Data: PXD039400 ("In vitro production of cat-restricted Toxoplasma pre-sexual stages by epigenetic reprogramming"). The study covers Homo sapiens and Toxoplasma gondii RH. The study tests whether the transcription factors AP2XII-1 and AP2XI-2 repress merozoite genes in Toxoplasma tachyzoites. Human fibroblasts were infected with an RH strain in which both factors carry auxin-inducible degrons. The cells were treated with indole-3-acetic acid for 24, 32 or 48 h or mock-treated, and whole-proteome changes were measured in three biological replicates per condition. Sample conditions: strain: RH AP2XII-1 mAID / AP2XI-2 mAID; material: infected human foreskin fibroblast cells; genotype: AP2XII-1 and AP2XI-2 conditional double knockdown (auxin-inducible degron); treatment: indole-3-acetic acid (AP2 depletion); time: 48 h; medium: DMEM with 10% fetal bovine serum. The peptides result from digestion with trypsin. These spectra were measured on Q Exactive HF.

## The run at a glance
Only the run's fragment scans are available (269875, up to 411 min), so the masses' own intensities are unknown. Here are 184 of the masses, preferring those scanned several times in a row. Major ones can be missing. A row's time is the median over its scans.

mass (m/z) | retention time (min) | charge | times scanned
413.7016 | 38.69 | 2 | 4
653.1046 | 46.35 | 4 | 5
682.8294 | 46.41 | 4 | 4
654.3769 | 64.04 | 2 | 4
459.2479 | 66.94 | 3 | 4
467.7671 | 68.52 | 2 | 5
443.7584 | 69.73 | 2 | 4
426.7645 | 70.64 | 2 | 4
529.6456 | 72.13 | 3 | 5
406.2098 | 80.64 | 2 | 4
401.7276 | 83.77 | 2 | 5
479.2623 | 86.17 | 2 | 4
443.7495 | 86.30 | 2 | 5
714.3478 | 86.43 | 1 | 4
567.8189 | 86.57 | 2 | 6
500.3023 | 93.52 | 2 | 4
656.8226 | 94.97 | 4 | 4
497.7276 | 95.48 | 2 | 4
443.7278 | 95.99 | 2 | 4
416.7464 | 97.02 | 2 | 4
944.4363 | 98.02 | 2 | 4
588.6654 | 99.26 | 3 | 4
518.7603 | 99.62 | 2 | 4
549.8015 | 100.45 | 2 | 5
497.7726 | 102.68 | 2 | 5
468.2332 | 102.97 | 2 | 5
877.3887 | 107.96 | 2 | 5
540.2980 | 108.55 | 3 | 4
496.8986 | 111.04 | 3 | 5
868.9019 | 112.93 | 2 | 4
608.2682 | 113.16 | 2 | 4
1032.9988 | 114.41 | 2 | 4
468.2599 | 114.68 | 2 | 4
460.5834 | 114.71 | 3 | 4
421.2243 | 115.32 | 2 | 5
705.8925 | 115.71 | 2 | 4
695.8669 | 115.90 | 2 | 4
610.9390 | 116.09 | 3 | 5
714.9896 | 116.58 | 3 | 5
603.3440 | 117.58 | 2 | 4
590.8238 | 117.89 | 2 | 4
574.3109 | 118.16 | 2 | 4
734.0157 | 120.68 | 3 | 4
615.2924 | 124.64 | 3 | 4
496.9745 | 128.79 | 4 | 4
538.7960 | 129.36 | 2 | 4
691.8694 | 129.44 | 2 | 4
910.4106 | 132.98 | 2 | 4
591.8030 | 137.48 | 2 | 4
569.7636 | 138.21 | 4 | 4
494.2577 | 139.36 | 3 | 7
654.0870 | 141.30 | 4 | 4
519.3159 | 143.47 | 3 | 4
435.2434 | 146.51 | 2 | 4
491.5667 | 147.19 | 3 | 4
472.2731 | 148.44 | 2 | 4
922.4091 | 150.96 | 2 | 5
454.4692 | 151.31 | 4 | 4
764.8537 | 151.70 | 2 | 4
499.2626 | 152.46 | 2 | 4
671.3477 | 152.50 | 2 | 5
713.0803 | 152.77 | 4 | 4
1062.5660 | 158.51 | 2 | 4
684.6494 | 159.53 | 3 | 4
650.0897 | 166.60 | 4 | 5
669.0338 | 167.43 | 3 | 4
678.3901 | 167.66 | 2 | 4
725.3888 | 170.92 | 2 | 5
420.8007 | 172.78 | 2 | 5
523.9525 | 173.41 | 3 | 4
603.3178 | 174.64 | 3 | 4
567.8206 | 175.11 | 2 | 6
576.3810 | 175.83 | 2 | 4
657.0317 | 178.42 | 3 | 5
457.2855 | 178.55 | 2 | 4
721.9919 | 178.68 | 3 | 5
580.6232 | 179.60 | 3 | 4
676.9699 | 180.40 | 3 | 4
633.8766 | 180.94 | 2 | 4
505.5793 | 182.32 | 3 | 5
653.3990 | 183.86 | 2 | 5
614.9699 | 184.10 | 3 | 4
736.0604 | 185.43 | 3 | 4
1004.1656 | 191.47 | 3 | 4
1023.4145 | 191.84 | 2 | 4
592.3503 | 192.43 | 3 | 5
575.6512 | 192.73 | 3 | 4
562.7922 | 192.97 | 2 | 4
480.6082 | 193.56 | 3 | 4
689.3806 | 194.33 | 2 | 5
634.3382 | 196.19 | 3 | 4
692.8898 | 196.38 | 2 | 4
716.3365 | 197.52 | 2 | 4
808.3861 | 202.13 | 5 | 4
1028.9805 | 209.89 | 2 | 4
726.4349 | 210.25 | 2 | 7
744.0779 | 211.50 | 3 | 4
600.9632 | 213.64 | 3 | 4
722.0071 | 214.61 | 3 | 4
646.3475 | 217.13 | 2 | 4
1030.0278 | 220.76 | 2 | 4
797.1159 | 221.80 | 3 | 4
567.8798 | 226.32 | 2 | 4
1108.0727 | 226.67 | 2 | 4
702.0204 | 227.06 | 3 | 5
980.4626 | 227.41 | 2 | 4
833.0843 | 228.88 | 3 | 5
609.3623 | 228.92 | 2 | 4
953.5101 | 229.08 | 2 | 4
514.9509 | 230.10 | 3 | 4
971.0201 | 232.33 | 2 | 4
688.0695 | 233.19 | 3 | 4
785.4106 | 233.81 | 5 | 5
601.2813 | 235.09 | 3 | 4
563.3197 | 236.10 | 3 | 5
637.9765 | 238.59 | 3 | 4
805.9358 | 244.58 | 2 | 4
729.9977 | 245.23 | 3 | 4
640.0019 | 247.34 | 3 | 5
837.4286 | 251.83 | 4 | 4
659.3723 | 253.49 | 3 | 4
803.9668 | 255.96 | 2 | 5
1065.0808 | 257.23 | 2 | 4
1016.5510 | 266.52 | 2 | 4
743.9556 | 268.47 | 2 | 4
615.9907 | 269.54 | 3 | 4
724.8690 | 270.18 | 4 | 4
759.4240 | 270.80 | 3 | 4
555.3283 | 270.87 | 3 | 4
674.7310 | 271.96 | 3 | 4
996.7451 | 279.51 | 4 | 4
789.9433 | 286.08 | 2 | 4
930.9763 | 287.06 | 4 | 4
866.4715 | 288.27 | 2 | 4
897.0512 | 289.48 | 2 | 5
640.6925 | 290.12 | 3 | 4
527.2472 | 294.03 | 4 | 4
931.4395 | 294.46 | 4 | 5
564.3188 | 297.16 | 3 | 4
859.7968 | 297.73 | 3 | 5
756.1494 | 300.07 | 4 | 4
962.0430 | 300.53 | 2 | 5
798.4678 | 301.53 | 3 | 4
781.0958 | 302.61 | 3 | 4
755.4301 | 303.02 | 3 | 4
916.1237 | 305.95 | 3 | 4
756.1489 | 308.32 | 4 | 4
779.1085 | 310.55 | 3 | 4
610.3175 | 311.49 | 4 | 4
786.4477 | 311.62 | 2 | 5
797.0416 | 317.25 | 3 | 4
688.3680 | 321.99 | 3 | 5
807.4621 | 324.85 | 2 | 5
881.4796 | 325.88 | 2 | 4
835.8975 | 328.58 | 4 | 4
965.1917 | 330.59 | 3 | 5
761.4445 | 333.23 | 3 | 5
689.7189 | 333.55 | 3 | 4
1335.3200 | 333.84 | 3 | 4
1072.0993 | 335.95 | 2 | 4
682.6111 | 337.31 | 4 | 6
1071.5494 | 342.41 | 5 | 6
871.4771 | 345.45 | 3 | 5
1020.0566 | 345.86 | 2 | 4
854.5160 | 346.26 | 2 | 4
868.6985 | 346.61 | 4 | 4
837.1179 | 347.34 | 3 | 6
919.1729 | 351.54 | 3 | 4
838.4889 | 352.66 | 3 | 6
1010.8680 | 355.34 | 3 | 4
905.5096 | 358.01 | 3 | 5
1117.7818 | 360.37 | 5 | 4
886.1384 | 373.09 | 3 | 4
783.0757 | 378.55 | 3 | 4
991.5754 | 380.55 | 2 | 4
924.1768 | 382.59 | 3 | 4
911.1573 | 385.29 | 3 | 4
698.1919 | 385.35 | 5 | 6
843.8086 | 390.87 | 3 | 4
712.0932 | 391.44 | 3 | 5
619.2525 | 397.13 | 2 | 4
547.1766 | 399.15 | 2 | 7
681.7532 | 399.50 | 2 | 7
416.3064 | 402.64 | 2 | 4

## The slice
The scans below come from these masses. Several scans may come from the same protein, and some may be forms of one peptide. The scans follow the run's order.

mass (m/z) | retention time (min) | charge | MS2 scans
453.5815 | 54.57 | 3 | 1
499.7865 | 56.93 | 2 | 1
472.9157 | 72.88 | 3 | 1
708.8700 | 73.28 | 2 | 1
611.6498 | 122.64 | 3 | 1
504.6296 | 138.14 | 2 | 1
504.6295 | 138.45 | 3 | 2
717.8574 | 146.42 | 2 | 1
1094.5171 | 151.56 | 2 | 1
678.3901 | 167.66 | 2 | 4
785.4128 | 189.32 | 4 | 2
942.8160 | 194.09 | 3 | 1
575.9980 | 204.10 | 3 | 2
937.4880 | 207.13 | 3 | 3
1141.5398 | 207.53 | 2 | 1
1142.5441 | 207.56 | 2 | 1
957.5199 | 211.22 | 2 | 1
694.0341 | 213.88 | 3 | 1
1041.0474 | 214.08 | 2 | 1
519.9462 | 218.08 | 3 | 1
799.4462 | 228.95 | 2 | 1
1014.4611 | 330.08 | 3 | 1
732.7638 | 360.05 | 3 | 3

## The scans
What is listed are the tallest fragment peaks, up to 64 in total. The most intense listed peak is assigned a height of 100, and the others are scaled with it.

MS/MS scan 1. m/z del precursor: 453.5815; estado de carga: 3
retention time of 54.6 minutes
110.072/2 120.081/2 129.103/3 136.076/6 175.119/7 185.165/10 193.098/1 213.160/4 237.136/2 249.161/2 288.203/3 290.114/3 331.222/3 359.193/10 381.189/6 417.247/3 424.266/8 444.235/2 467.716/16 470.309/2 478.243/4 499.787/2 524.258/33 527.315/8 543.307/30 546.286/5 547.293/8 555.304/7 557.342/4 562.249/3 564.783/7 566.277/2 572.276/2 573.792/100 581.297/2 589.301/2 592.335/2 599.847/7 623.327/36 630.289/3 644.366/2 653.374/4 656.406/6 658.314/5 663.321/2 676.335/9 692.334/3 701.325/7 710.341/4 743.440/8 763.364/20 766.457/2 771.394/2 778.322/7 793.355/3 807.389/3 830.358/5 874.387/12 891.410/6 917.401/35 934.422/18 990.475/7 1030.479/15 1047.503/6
Top hit: IVVLSEEEERR (prob. 99%)
Matched peaks: y1 (175.119), a2 (185.165), b2 (213.160), y2 (331.222), y7²⁺ (467.716), y8²⁺ (524.258), y9-H2O²⁺ (564.783), y4-NH3 (572.276), y9²⁺ (573.792), y4 (589.301), y10²⁺ (623.327), y5-NH3 (701.325), y6-NH3 (830.358), y7-NH3 (917.401), y7 (934.422), y8-NH3 (1030.479), y8 (1047.503)
Likely also present: YSVSPVVR (2+), giving y4 (470.309), y5 (557.342), y6 (656.406), y7 (743.440)

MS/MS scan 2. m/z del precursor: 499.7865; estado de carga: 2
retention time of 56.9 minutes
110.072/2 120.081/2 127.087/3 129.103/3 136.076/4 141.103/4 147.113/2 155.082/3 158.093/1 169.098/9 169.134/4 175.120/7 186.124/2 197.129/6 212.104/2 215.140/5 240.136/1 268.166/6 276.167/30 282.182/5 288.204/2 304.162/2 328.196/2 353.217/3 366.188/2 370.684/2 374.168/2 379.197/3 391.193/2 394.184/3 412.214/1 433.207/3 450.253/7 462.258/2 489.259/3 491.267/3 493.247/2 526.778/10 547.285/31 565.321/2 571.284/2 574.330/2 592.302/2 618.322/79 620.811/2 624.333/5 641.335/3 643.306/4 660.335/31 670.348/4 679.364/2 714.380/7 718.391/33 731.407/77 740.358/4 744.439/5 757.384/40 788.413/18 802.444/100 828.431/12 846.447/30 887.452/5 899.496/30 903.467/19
Top hit: VPAIAGVDTR (prob. 99%)
Matched peaks: int PA-CO (141.103), y1-NH3 (158.093), int PA (169.098), a2 (169.134), y1 (175.120), b2 (197.129), b3 (268.166), y2 (276.167), int PAI (282.182), int PAIA (353.217), y3-NH3 (374.168), y3 (391.193), y9²⁺ (450.253), y5 (547.285), y6 (618.322), y7-NH3 (714.380), y7 (731.407), y8 (802.444), y9 (899.496)

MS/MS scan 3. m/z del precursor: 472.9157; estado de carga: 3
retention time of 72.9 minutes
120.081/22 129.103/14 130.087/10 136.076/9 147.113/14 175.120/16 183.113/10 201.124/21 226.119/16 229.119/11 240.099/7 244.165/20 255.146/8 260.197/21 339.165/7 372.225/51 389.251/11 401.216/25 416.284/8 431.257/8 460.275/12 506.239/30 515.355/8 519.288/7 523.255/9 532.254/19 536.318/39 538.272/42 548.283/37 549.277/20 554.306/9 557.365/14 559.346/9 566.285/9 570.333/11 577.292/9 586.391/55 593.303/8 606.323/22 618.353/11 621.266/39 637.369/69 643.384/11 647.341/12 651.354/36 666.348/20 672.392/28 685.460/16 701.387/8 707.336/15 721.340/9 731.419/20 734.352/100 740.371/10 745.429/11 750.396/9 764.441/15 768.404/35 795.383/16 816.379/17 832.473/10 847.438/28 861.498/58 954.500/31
Top hit: QVHTTPFSFPQK (prob. 90%)
Matched peaks: immonium F (120.081), y1-H2O (129.103), y1-NH3 (130.087), y1 (147.113), y3 (372.225), y4 (519.288), b9²⁺ (523.255), b5-H2O (549.277), y5 (606.323)
Likely also present: EVVETPLLHPER (3+), giving y1 (175.120), b2 (229.119), y3 (401.216), y4 (538.272), y5 (651.354), y6 (764.441), y7 (861.498)

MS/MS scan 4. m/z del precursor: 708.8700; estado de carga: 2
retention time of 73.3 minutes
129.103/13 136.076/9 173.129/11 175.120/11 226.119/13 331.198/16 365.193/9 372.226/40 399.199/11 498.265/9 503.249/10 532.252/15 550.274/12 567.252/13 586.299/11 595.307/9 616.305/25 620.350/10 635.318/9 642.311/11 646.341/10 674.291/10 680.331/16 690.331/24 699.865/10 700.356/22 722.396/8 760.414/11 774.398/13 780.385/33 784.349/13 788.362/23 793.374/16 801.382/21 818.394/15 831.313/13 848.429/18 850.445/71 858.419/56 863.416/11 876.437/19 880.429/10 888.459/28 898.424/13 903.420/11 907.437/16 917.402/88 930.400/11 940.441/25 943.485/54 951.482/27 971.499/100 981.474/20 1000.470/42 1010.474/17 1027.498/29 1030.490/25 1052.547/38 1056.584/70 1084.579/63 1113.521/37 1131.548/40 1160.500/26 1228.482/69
Top hit: QVHTTPFSFPQK (prob. 99%)
Matched peaks: y1-H2O (129.103), b3 (365.193), y3 (372.226), y10-H2O²⁺ (586.299), y10²⁺ (595.307), b6-H2O (646.341), precursor-H2O²⁺ (699.865), precursor-NH3²⁺ (700.356), y7 (850.445), b8-H2O (880.429), b8 (898.424), y8 (951.482), b9-H2O (1027.498), y9 (1052.547)

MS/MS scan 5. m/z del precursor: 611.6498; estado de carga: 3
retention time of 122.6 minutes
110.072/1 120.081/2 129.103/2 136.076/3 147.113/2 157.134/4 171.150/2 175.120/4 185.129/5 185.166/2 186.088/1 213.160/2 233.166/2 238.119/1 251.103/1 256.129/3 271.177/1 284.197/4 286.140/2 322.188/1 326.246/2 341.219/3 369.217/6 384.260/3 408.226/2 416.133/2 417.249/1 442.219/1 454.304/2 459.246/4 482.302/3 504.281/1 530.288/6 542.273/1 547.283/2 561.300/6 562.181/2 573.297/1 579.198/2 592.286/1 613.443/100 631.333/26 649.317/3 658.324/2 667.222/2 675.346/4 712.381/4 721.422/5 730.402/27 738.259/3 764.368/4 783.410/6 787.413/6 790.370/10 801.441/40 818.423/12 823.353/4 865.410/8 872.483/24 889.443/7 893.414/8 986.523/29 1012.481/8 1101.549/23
Top hit: ALVVADYDNAAVTAHFR (prob. 99%)
Matched peaks: immonium H (110.072), immonium F (120.081), immonium Y (136.076), a2 (157.134), y1 (175.120), b2 (185.129), int LV-CO (185.166), int NA (186.088), int LV (213.160), b3 (284.197), int VAD (286.140), y2 (322.188), y3-NH3 (442.219), b5 (454.304), y3 (459.246), y4 (530.288), y10-H2O²⁺ (542.273), y5 (631.333), y6 (730.402), y7 (801.441), y8 (872.483), y9 (986.523), y10 (1101.549)

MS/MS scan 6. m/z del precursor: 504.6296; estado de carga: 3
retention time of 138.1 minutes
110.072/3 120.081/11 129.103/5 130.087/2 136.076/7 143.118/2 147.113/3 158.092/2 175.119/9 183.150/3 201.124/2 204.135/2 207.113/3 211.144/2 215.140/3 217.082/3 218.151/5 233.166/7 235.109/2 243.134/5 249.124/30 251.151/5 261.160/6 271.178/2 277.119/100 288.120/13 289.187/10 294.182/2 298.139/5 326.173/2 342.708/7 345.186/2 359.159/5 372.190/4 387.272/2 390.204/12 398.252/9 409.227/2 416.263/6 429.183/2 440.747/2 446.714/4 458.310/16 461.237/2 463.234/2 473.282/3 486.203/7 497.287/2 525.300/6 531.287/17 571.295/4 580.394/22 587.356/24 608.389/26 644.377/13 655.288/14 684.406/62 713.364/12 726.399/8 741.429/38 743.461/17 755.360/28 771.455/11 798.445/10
Top hit: RAVAPIYPLDLAGR (prob. 99%)
Matched peaks: immonium Y (136.076), y1-NH3 (158.092), y1 (175.119), int PLD (326.173), b4 (398.252), y4 (416.263), y5 (531.287), a6 (580.394), b6 (608.389), y6 (644.377), y7 (741.429), a7 (743.461), b7 (771.455)
Likely also present: KVPEAMGLPEAVLR (3+), giving y3 (387.272), y4 (458.310), y5 (587.356), y6 (684.406), b7 (713.364)

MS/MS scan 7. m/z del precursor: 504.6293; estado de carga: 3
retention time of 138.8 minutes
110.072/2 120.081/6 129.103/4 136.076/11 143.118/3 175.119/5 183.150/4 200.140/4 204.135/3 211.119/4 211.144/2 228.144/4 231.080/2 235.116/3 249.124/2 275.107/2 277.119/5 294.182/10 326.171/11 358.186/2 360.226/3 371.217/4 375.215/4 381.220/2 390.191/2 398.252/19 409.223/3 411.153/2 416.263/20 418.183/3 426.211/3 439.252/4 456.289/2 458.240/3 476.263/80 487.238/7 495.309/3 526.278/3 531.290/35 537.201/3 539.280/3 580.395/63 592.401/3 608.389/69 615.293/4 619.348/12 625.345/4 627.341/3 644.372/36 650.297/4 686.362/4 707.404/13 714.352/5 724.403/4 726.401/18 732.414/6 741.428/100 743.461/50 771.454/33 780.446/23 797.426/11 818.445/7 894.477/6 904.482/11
Same precursor as scan 6. Recurring here: that scan's b4, b6, b7, y1, y4, y5, y6 and y7.
Top hit: RAVAPIYPLDLAGR (prob. 99%)
Matched peaks: immonium Y (136.076), y1 (175.119), int PI-CO (183.150), b2-NH3 (211.119), int PI (211.144), b2 (228.144), int PLD (326.171), y7²⁺ (371.217), b4 (398.252), y4 (416.263), b5 (495.309), y5 (531.290), a6 (580.395), b6 (608.389), y6-NH3 (627.341), y6 (644.372), y7-NH3 (724.403), y7 (741.428), a7 (743.461), b7 (771.454)

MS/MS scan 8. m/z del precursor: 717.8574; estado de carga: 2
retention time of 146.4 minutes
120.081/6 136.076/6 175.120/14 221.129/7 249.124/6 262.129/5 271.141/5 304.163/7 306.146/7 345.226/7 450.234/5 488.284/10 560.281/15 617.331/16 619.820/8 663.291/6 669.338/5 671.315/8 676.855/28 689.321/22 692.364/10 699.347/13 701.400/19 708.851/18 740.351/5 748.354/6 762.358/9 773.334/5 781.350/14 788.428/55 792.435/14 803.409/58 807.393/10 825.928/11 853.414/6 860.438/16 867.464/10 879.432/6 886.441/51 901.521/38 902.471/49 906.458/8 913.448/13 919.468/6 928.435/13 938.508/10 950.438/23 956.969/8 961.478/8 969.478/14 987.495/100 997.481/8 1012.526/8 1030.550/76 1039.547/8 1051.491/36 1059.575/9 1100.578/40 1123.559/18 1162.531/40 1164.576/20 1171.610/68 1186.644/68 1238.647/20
Top hit: QAALTM(ox)WEEAIR (prob. 99%)
Matched peaks: y1 (175.120), b3 (271.141), y4 (488.284), y5 (617.331), precursor-H2O²⁺ (708.851), y6 (803.409), y7-CH4SO (886.441), y7 (950.438), y8-CH4SO (987.495), y8 (1051.491), y9-CH4SO (1100.578), y9 (1164.576), y10-CH4SO (1171.610)
Likely also present: TFGVEISGGVLAER (2+), giving b2 (249.124), y2 (304.163), b3 (306.146), y7 (701.400), y8 (788.428), y10 (1030.550), y12 (1186.644)

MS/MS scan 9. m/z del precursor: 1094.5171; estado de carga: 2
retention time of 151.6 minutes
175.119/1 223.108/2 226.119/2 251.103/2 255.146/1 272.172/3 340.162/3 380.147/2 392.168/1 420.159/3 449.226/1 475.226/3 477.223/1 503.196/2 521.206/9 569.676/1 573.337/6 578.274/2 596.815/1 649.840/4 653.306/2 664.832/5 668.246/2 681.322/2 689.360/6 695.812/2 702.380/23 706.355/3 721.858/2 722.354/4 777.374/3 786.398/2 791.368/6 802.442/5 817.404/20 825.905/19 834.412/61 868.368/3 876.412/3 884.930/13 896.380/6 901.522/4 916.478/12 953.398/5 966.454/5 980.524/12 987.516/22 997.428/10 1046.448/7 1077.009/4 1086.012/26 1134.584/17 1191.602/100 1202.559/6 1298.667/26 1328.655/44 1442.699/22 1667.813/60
Top hit: C(pyrocam)YITPQNHGFAVDESTLPR (prob. 70%)
Matched peaks: y1 (175.119), int PQ (226.119), y2-NH3 (255.146), y2 (272.172), int PQN (340.162), a3 (392.168), b3 (420.159), int PQNH (477.223), b4-H2O (503.196), b4 (521.206), y5 (573.337), y12²⁺ (664.832), y6 (702.380), y13²⁺ (721.858), y14-NH3²⁺ (777.374), y7 (817.404), y15-NH3²⁺ (825.905), y15²⁺ (834.412), y16-NH3²⁺ (876.412), y16²⁺ (884.930), y8 (916.478), y9 (987.516), b8 (997.428), precursor-NH3²⁺ (1086.012), y10 (1134.584), y11 (1191.602), y12 (1328.655), y13 (1442.699), y15 (1667.813)

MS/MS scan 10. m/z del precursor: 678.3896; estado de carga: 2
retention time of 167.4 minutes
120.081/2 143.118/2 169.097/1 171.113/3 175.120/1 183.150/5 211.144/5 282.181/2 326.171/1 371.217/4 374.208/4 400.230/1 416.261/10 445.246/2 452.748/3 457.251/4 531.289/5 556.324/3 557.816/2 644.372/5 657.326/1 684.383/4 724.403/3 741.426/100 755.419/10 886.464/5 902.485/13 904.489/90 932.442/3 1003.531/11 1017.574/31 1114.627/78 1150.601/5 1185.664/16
Relative to scan 7, the neutral mass is about 156.10 Da lighter. The peaks in common include that scan's y1, y4, y5, y6, y7 and y7²⁺.
Top hit: AVAPIYPLDLAGR (prob. 99%)
Matched peaks: a2 (143.118), int AP (169.097), b2 (171.113), y1 (175.120), int PI-CO (183.150), int PI (211.144), int API (282.181), int PLD (326.171), y7²⁺ (371.217), int PIY (374.208), y4 (416.261), int APIY (445.246), y8²⁺ (452.748), y5 (531.289), y10²⁺ (557.816), y6 (644.372), y7-NH3 (724.403), y7 (741.426), y8 (904.489), y9 (1017.574), y10 (1114.627), y11 (1185.664)

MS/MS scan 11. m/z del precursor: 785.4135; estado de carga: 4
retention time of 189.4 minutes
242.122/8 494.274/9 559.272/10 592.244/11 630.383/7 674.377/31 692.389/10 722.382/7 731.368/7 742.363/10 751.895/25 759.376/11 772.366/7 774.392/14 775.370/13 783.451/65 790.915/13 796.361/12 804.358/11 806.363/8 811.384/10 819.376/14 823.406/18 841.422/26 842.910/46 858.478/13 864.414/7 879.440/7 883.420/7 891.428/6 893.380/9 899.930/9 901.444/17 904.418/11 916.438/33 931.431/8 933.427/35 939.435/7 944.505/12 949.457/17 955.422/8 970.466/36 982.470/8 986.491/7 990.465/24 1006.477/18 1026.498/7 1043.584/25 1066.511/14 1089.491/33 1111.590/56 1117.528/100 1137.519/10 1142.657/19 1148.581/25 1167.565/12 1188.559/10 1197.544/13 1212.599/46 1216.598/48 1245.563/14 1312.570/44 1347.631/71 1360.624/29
Top hit: ALKEQNIFVVVVNPNIATVQTSQHM(ox)ADR (prob. 90%)
Matched peaks: y15²⁺ (842.910), y16-NH3²⁺ (891.428), y16²⁺ (899.930), b8 (944.505), y17²⁺ (949.457), y18-NH3²⁺ (990.465), b9 (1043.584), y9 (1089.491), b10 (1142.657), y10 (1188.559), y12 (1360.624)

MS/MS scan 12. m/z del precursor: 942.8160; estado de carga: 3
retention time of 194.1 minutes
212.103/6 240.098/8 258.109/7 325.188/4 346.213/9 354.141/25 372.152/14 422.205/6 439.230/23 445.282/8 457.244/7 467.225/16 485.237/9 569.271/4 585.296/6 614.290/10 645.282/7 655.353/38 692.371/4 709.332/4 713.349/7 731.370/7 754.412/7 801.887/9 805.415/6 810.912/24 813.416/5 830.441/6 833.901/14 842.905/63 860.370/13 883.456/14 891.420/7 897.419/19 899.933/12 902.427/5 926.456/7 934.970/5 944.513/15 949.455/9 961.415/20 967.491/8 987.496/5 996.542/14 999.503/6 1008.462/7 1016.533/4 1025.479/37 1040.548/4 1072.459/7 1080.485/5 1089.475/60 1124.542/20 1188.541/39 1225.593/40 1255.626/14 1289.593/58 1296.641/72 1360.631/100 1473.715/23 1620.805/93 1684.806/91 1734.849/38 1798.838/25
Compared with scan 11, this peptide measures about 312.20 Da lighter. The peaks in common include scan 11's y9, y10, y12, y15²⁺, y16²⁺ and y17²⁺. Moved by the same mass: that scan's b9 to 731.370 (b6 here), b10 to 830.441 (b7 here).
Top hit: EQNIFVVVVNPNIATVQTSQHM(ox)ADR (prob. 99%)
Matched peaks: int NP (212.103), b2-H2O (240.098), b2 (258.109), int PNI (325.188), int FVV (346.213), b3-H2O (354.141), b3 (372.152), int NPNI (439.230), int FVVV (445.282), a4 (457.244), b4-H2O (467.225), b4 (485.237), b5-H2O (614.290), y5 (645.282), b6 (731.370), y15-CH4SO²⁺ (810.912), b7-NH3 (813.416), b7 (830.441), y15-H2O²⁺ (833.901), y15²⁺ (842.905), y7 (860.370), y16-NH3²⁺ (891.420), y8-CH4SO (897.419), y16²⁺ (899.933), y17²⁺ (949.455), y8 (961.415), y9-CH4SO (1025.479), y9-NH3 (1072.459), y9 (1089.475), y10-CH4SO (1124.542), y10 (1188.541), y11-CH4SO (1225.593), y11 (1289.593), y12 (1360.631), y13 (1473.715), y15-CH4SO (1620.805), y15 (1684.806), y16-CH4SO (1734.849), y16 (1798.838)

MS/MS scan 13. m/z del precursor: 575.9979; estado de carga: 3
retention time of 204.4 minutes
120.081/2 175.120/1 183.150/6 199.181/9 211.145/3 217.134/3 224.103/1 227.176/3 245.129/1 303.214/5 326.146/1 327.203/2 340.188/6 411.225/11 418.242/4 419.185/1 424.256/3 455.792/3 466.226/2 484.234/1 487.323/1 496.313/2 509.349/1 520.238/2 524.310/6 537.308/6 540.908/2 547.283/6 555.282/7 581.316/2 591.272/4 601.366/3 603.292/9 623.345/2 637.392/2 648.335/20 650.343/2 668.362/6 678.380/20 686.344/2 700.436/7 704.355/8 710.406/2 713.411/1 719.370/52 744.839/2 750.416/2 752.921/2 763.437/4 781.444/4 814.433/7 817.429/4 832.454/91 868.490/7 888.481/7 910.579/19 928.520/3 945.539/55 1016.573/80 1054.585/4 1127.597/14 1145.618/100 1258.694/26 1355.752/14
Top hit: ILGSPIEAIIATEDRK (prob. 99%)
Matched peaks: int PI-CO (183.150), a2 (199.181), int PI (211.145), b2 (227.176), y2 (303.214), int PIE (340.188), int PIEA (411.225), y3 (418.242), int PIEAI (524.310), y4 (547.283), int PIEAII (637.392), y5 (648.335), y12²⁺ (678.380), b7 (710.406), y6 (719.370), y14²⁺ (750.416), b8-H2O (763.437), b8 (781.444), y7 (832.454), y8-NH3 (928.520), y8 (945.539), y9 (1016.573), y10-H2O (1127.597), y10 (1145.618), y11 (1258.694), y12 (1355.752)

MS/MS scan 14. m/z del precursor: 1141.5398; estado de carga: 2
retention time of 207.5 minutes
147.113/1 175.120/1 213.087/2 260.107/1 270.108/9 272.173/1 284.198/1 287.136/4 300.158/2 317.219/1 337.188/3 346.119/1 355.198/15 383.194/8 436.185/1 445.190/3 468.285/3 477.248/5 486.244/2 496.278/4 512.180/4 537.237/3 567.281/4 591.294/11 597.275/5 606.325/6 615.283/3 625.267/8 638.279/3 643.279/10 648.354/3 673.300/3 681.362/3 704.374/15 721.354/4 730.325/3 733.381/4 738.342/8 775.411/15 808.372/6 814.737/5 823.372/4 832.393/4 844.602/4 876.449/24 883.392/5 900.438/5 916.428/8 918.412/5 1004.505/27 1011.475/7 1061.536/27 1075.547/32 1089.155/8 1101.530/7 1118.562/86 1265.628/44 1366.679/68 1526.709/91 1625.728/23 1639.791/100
Top hit: EMPDGILC(cam)TFGGQTALNC(cam)AVK (prob. 99%)
Matched peaks: y1 (147.113), int PD (213.087), int PDG (270.108), int GIL (284.198), int GQT (287.136), y3 (317.219), int NC(cam)A (346.119), int PDGI (383.194), y4 (477.248), int PDGIL (496.278), b5-H2O (512.180), y5 (591.294), a6 (615.283), b6-H2O (625.267), b6 (643.279), y6 (704.374), b7-H2O (738.342), y7 (775.411), y8 (876.449), y9 (1004.505), y10 (1061.536), y11-NH3 (1101.530), y11 (1118.562), y12 (1265.628), y13 (1366.679), y14 (1526.709), y15 (1639.791)

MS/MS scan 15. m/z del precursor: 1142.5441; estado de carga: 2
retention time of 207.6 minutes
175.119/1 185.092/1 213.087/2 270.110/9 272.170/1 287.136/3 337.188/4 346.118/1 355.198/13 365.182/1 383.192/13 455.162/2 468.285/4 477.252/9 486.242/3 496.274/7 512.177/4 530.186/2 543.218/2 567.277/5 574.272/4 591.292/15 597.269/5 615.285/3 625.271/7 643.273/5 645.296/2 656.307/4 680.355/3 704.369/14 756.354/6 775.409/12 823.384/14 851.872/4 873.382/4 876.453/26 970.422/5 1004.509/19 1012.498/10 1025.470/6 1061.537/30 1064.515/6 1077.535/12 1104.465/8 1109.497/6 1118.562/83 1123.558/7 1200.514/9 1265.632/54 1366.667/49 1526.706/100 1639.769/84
Top hit: EMPDGILC(cam)TFGGQTALNC(cam)AVK selected as M+2 (prob. 99%)
Matched peaks: int PD-CO (185.092), int PD (213.087), int PDG (270.110), int GQT (287.136), int NC(cam)A (346.118), int PDGI (383.192), b4-H2O (455.162), y4 (477.252), int PDGIL (496.274), b5-H2O (512.177), b5 (530.186), y5-NH3 (574.272), y5 (591.292), b6-H2O (625.271), b6 (643.273), int PDGILC(cam) (656.307), y6 (704.369), b7 (756.354), y7 (775.409), y8 (876.453), y9 (1004.509), y10 (1061.537), y11 (1118.562), y12 (1265.632), y13 (1366.667), y14 (1526.706), y15 (1639.769)

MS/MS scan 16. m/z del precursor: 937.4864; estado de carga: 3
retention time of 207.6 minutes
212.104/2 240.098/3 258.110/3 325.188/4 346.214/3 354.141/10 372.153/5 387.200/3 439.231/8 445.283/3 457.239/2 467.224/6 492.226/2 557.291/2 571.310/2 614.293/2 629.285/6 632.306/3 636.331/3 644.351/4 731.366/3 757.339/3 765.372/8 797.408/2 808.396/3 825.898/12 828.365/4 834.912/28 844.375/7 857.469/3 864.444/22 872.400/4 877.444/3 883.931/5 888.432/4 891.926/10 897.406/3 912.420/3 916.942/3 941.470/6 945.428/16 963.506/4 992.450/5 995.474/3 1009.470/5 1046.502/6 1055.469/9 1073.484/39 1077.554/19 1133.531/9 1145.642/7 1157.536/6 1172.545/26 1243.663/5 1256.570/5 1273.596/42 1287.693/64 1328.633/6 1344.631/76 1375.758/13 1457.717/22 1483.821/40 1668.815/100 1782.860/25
Relative to scan 12, the neutral mass is about 15.99 Da lighter. The peaks in common include scan 12's b2, b3 and b6. Moved by the same mass: scan 12's y5 to 629.285, y7 to 844.375, y8 to 945.428, y9 to 1073.484, y10 to 1172.545.
Top hit: EQNIFVVVVNPNIATVQTSQHMADR (prob. 99%)
Matched peaks: int NP (212.104), b2-H2O (240.098), b2 (258.110), int PNI (325.188), int FVV (346.214), b3-H2O (354.141), b3 (372.153), int NPNI (439.231), int FVVV (445.283), b4-H2O (467.224), y4 (492.226), b5-H2O (614.293), y5 (629.285), b5 (632.306), b6 (731.366), y6 (757.339), y15-H2O²⁺ (825.898), y15²⁺ (834.912), y7 (844.375), y16²⁺ (891.926), y17²⁺ (941.470), y8 (945.428), y9-H2O (1055.469), y9 (1073.484), y10 (1172.545), y11-NH3 (1256.570), y11 (1273.596), y12 (1344.631), y13 (1457.717), y15 (1668.815), y16 (1782.860)
Likely also present: LSDALAVEDDQVAPVPLNVVETSSSVR (3+), giving b6 (571.310), y6 (636.331), y7 (765.372), y8 (864.444), y10 (1077.554), b11 (1157.536), y12 (1287.693), y14 (1483.821)

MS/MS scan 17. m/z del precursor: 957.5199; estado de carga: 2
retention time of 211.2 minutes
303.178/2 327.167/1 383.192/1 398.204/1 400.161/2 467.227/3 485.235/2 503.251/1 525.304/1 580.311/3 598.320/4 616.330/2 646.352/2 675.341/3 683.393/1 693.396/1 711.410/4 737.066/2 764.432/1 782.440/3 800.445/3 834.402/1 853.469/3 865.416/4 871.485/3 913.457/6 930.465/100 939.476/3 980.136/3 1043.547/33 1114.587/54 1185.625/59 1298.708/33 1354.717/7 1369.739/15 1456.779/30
Top hit: SGLSLSALAALPSATAAEQR (prob. 99%)
Matched peaks: y2 (303.178), b4-H2O (327.167), y4 (503.251), b7-H2O (598.320), b7 (616.330), y6 (675.341), b8-H2O (711.410), b9-H2O (782.440), b9 (800.445), b10-H2O (853.469), b10 (871.485), y9 (930.465), y10 (1043.547), y11 (1114.587), y12 (1185.625), y13 (1298.708), y14 (1369.739), y15 (1456.779)

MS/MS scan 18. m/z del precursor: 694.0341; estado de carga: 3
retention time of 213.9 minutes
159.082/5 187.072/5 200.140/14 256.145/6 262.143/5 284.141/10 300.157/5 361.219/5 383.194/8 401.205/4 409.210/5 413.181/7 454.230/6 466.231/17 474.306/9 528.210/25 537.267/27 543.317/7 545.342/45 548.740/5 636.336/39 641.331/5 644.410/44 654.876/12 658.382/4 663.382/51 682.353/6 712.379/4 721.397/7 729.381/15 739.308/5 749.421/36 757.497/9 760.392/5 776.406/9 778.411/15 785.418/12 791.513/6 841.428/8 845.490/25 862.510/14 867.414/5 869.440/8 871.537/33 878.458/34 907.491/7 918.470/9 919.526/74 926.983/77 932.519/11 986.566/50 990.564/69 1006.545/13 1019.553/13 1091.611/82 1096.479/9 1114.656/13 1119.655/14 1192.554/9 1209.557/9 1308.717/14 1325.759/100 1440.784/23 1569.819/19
Top hit: NLPWEDPNKDNLVALVSR (prob. 99%)
Matched peaks: a2 (200.140), int PW-CO (256.145), int PW (284.141), y3 (361.219), int PWE (413.181), y4 (474.306), int PWED (528.210), y5 (545.342), y6 (644.410), y12²⁺ (663.382), int PNKDNL (682.353), y13-NH3²⁺ (712.379), int PWEDPN (739.308), y7 (757.497), y14-H2O²⁺ (776.406), y14²⁺ (785.418), y8 (871.537), y15²⁺ (878.458), y16-NH3²⁺ (918.470), y16²⁺ (926.983), y9 (986.566), y10 (1114.656), b10 (1209.557), y12 (1325.759), y13 (1440.784), y14 (1569.819)

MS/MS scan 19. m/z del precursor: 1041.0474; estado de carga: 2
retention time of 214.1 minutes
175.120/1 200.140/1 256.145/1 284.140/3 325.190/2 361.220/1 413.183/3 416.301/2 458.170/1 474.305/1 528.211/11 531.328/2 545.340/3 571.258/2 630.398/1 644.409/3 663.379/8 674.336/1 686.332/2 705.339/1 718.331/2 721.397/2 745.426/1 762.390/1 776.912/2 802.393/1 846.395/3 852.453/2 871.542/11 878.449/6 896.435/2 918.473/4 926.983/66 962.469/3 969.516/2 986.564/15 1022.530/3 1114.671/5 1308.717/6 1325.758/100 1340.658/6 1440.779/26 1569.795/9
Top hit: NLPWEDPNKDNLVALVSR selected as M+1 (prob. 98%)
Matched peaks: y1 (175.120), a2 (200.140), int PW-CO (256.145), int PW (284.140), b3 (325.190), y3 (361.220), int PWE (413.183), y4 (474.305), int PWED (528.211), y5 (545.340), y6 (644.409), y12²⁺ (663.379), y14-NH3²⁺ (776.912), y8 (871.542), y15²⁺ (878.449), y16-NH3²⁺ (918.473), y16²⁺ (926.983), y9 (986.564), y10 (1114.671), y12-NH3 (1308.717), y12 (1325.758), y13 (1440.779)

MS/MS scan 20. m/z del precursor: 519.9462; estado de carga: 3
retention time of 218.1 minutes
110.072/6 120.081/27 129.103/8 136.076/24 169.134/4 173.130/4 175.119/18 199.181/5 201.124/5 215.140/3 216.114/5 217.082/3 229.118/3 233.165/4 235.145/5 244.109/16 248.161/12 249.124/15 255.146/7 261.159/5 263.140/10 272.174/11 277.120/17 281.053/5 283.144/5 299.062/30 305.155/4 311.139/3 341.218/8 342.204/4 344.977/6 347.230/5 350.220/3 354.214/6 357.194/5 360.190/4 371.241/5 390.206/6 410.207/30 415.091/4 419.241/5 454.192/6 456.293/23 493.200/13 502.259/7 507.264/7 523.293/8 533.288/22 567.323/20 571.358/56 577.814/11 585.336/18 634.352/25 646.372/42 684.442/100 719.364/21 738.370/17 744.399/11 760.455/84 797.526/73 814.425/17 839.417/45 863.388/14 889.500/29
Top hit: VYFLPVTDEFVTK (prob. 99%)
Matched peaks: immonium F (120.081), y1-H2O (129.103), immonium Y (136.076), a2 (235.145), y2 (248.161), b2 (263.140), y3 (347.230), b3 (410.207), b4 (523.293), y6 (738.370), y7 (839.417)

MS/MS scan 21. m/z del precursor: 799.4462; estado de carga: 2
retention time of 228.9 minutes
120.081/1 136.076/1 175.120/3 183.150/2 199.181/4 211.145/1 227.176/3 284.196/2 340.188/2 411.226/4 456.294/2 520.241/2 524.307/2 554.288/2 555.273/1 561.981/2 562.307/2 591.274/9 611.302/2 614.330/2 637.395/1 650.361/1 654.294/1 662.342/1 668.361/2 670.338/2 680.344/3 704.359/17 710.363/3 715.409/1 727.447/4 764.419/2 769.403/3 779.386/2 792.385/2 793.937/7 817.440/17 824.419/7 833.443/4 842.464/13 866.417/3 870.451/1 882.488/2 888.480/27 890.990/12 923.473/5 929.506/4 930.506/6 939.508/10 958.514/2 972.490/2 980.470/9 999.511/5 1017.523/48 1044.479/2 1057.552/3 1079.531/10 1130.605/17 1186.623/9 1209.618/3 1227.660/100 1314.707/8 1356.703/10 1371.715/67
Relative to scan 13, this peptide measures about 128.09 Da lighter. Shared peaks include that scan's b2. Moved by the same mass: that scan's y2 to 175.120 (y1 here), y5 to 520.241 (y4 here), y6 to 591.274 (y5 here), y7 to 704.359 (y6 here), y8 to 817.440 (y7 here).
Top hit: ILGSPIEAIIATEDR (prob. 99%)
Matched peaks: y1 (175.120), int PI-CO (183.150), a2 (199.181), int PI (211.145), b2 (227.176), b3 (284.196), int PIE (340.188), int PIEA (411.226), y4 (520.241), int PIEAI (524.307), y5 (591.274), y11²⁺ (614.330), int PIEAII (637.395), y6 (704.359), y7 (817.440), y8 (888.480), y9-H2O (999.511), y9 (1017.523), y10 (1130.605), y11 (1227.660), y13 (1371.715)
Likely also present: LHM(ox)AAAVNVIGNLVNSC(cam)YLAPR (3+), giving y4 (456.294), b6 (611.302), b7 (710.363), y6 (779.386), y7 (866.417), b9 (923.473), y8 (980.470), y9 (1079.531)

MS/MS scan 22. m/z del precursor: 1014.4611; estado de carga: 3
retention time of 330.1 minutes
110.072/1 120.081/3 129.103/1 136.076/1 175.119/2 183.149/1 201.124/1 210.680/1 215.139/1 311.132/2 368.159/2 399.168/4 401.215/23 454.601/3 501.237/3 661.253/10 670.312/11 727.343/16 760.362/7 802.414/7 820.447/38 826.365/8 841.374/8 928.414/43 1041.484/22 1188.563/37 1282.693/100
Top hit: VVPWDFDFGNDEFDGLFISNGPGDPER (prob. 90%)
Matched peaks: immonium F (120.081), y1 (175.119), int IS (201.124), int PWD (399.168), y3 (401.215), y6 (670.312), y7 (727.343), y8 (841.374), y9 (928.414), y10 (1041.484), y11 (1188.563)

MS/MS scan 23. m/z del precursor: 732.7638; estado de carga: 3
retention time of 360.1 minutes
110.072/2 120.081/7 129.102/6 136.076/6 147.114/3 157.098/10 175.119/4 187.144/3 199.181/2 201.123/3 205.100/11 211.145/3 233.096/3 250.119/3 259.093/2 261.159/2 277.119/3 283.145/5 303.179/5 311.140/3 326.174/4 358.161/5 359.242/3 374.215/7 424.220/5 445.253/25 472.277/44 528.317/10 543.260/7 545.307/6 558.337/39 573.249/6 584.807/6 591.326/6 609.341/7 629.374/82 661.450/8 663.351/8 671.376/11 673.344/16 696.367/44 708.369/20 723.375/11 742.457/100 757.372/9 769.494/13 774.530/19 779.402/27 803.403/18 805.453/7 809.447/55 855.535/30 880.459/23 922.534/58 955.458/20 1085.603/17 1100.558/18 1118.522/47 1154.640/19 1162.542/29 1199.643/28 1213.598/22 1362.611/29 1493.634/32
Top hit: KIPIFGIC(cam)LGNQLLALAAGAR (prob. 90%)
Matched peaks: immonium F (120.081), y1 (175.119), y3 (303.179), y4 (374.215), y5 (445.253), int PIFGI (528.317), y6 (558.337), y7 (629.374), b12²⁺ (671.376), y8 (742.457), b7 (769.494), y9 (855.535)

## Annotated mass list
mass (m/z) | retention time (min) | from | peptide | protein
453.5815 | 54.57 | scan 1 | IVVLSEEEERR | Carbamoyl phosphate synthetase II (B9QN40)
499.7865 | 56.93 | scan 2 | VPAIAGVDTR | Carbamoyl phosphate synthetase II (B9QN40)
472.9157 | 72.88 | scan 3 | QVHTTPFSFPQK | Carbamoyl phosphate synthetase II (B9QN40)
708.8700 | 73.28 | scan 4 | QVHTTPFSFPQK | Carbamoyl phosphate synthetase II (B9QN40)
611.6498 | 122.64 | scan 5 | ALVVADYDNAAVTAHFR | Carbamoyl phosphate synthetase II (B9QN40)
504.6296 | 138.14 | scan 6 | RAVAPIYPLDLAGR | Carbamoyl phosphate synthetase II (B9QN40)
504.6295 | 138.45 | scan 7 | RAVAPIYPLDLAGR | Carbamoyl phosphate synthetase II (B9QN40)
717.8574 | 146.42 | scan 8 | QAALTM(ox)WEEAIR | Carbamoyl phosphate synthetase II (B9QN40)
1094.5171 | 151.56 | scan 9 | C(pyrocam)YITPQNHGFAVDESTLPR (uncertain) | Carbamoyl phosphate synthetase II (B9QN40), if the peptide is right
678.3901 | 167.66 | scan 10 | AVAPIYPLDLAGR | Carbamoyl phosphate synthetase II (B9QN40)
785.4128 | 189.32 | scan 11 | ALKEQNIFVVVVNPNIATVQTSQHM(ox)ADR | Carbamoyl phosphate synthetase II (B9QN40)
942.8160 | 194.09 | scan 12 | EQNIFVVVVNPNIATVQTSQHM(ox)ADR | Carbamoyl phosphate synthetase II (B9QN40)
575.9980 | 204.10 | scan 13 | ILGSPIEAIIATEDRK | Carbamoyl phosphate synthetase II (B9QN40)
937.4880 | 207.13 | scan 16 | EQNIFVVVVNPNIATVQTSQHMADR | Carbamoyl phosphate synthetase II (B9QN40)
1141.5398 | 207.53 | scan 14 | EMPDGILC(cam)TFGGQTALNC(cam)AVK | Carbamoyl phosphate synthetase II (B9QN40)
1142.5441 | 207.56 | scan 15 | EMPDGILC(cam)TFGGQTALNC(cam)AVK selected as M+2 | Carbamoyl phosphate synthetase II (B9QN40)
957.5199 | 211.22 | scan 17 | SGLSLSALAALPSATAAEQR | Carbamoyl phosphate synthetase II (B9QN40)
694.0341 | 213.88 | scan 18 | NLPWEDPNKDNLVALVSR | Carbamoyl phosphate synthetase II (B9QN40)
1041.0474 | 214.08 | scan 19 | NLPWEDPNKDNLVALVSR selected as M+1 | Carbamoyl phosphate synthetase II (B9QN40)
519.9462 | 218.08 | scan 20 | VYFLPVTDEFVTK | Carbamoyl phosphate synthetase II (B9QN40)
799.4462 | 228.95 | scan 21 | ILGSPIEAIIATEDR | Carbamoyl phosphate synthetase II (B9QN40)
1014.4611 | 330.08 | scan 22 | VVPWDFDFGNDEFDGLFISNGPGDPER | Carbamoyl phosphate synthetase II (B9QN40)
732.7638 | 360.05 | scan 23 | KIPIFGIC(cam)LGNQLLALAAGAR | Carbamoyl phosphate synthetase II (B9QN40)

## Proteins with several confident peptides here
- Scans 1, 2, 3, 4, 5, 6, 7, 8, 10, 11, 12, 13, 14, 15, 16, 17, 18, 19, 20, 21, 22 and 23: 17 peptides of Carbamoyl phosphate synthetase II (BN1205_030630, B9QN40, Toxoplasma gondii). These scans cover residues 20-33, 120-136, 150-159, 175-205, 227-238, 243-260, 309-335, 350-370, 470-481, 511-551, 556-576 and 590-605 of its 1699 residues. Scan 9 may belong here too.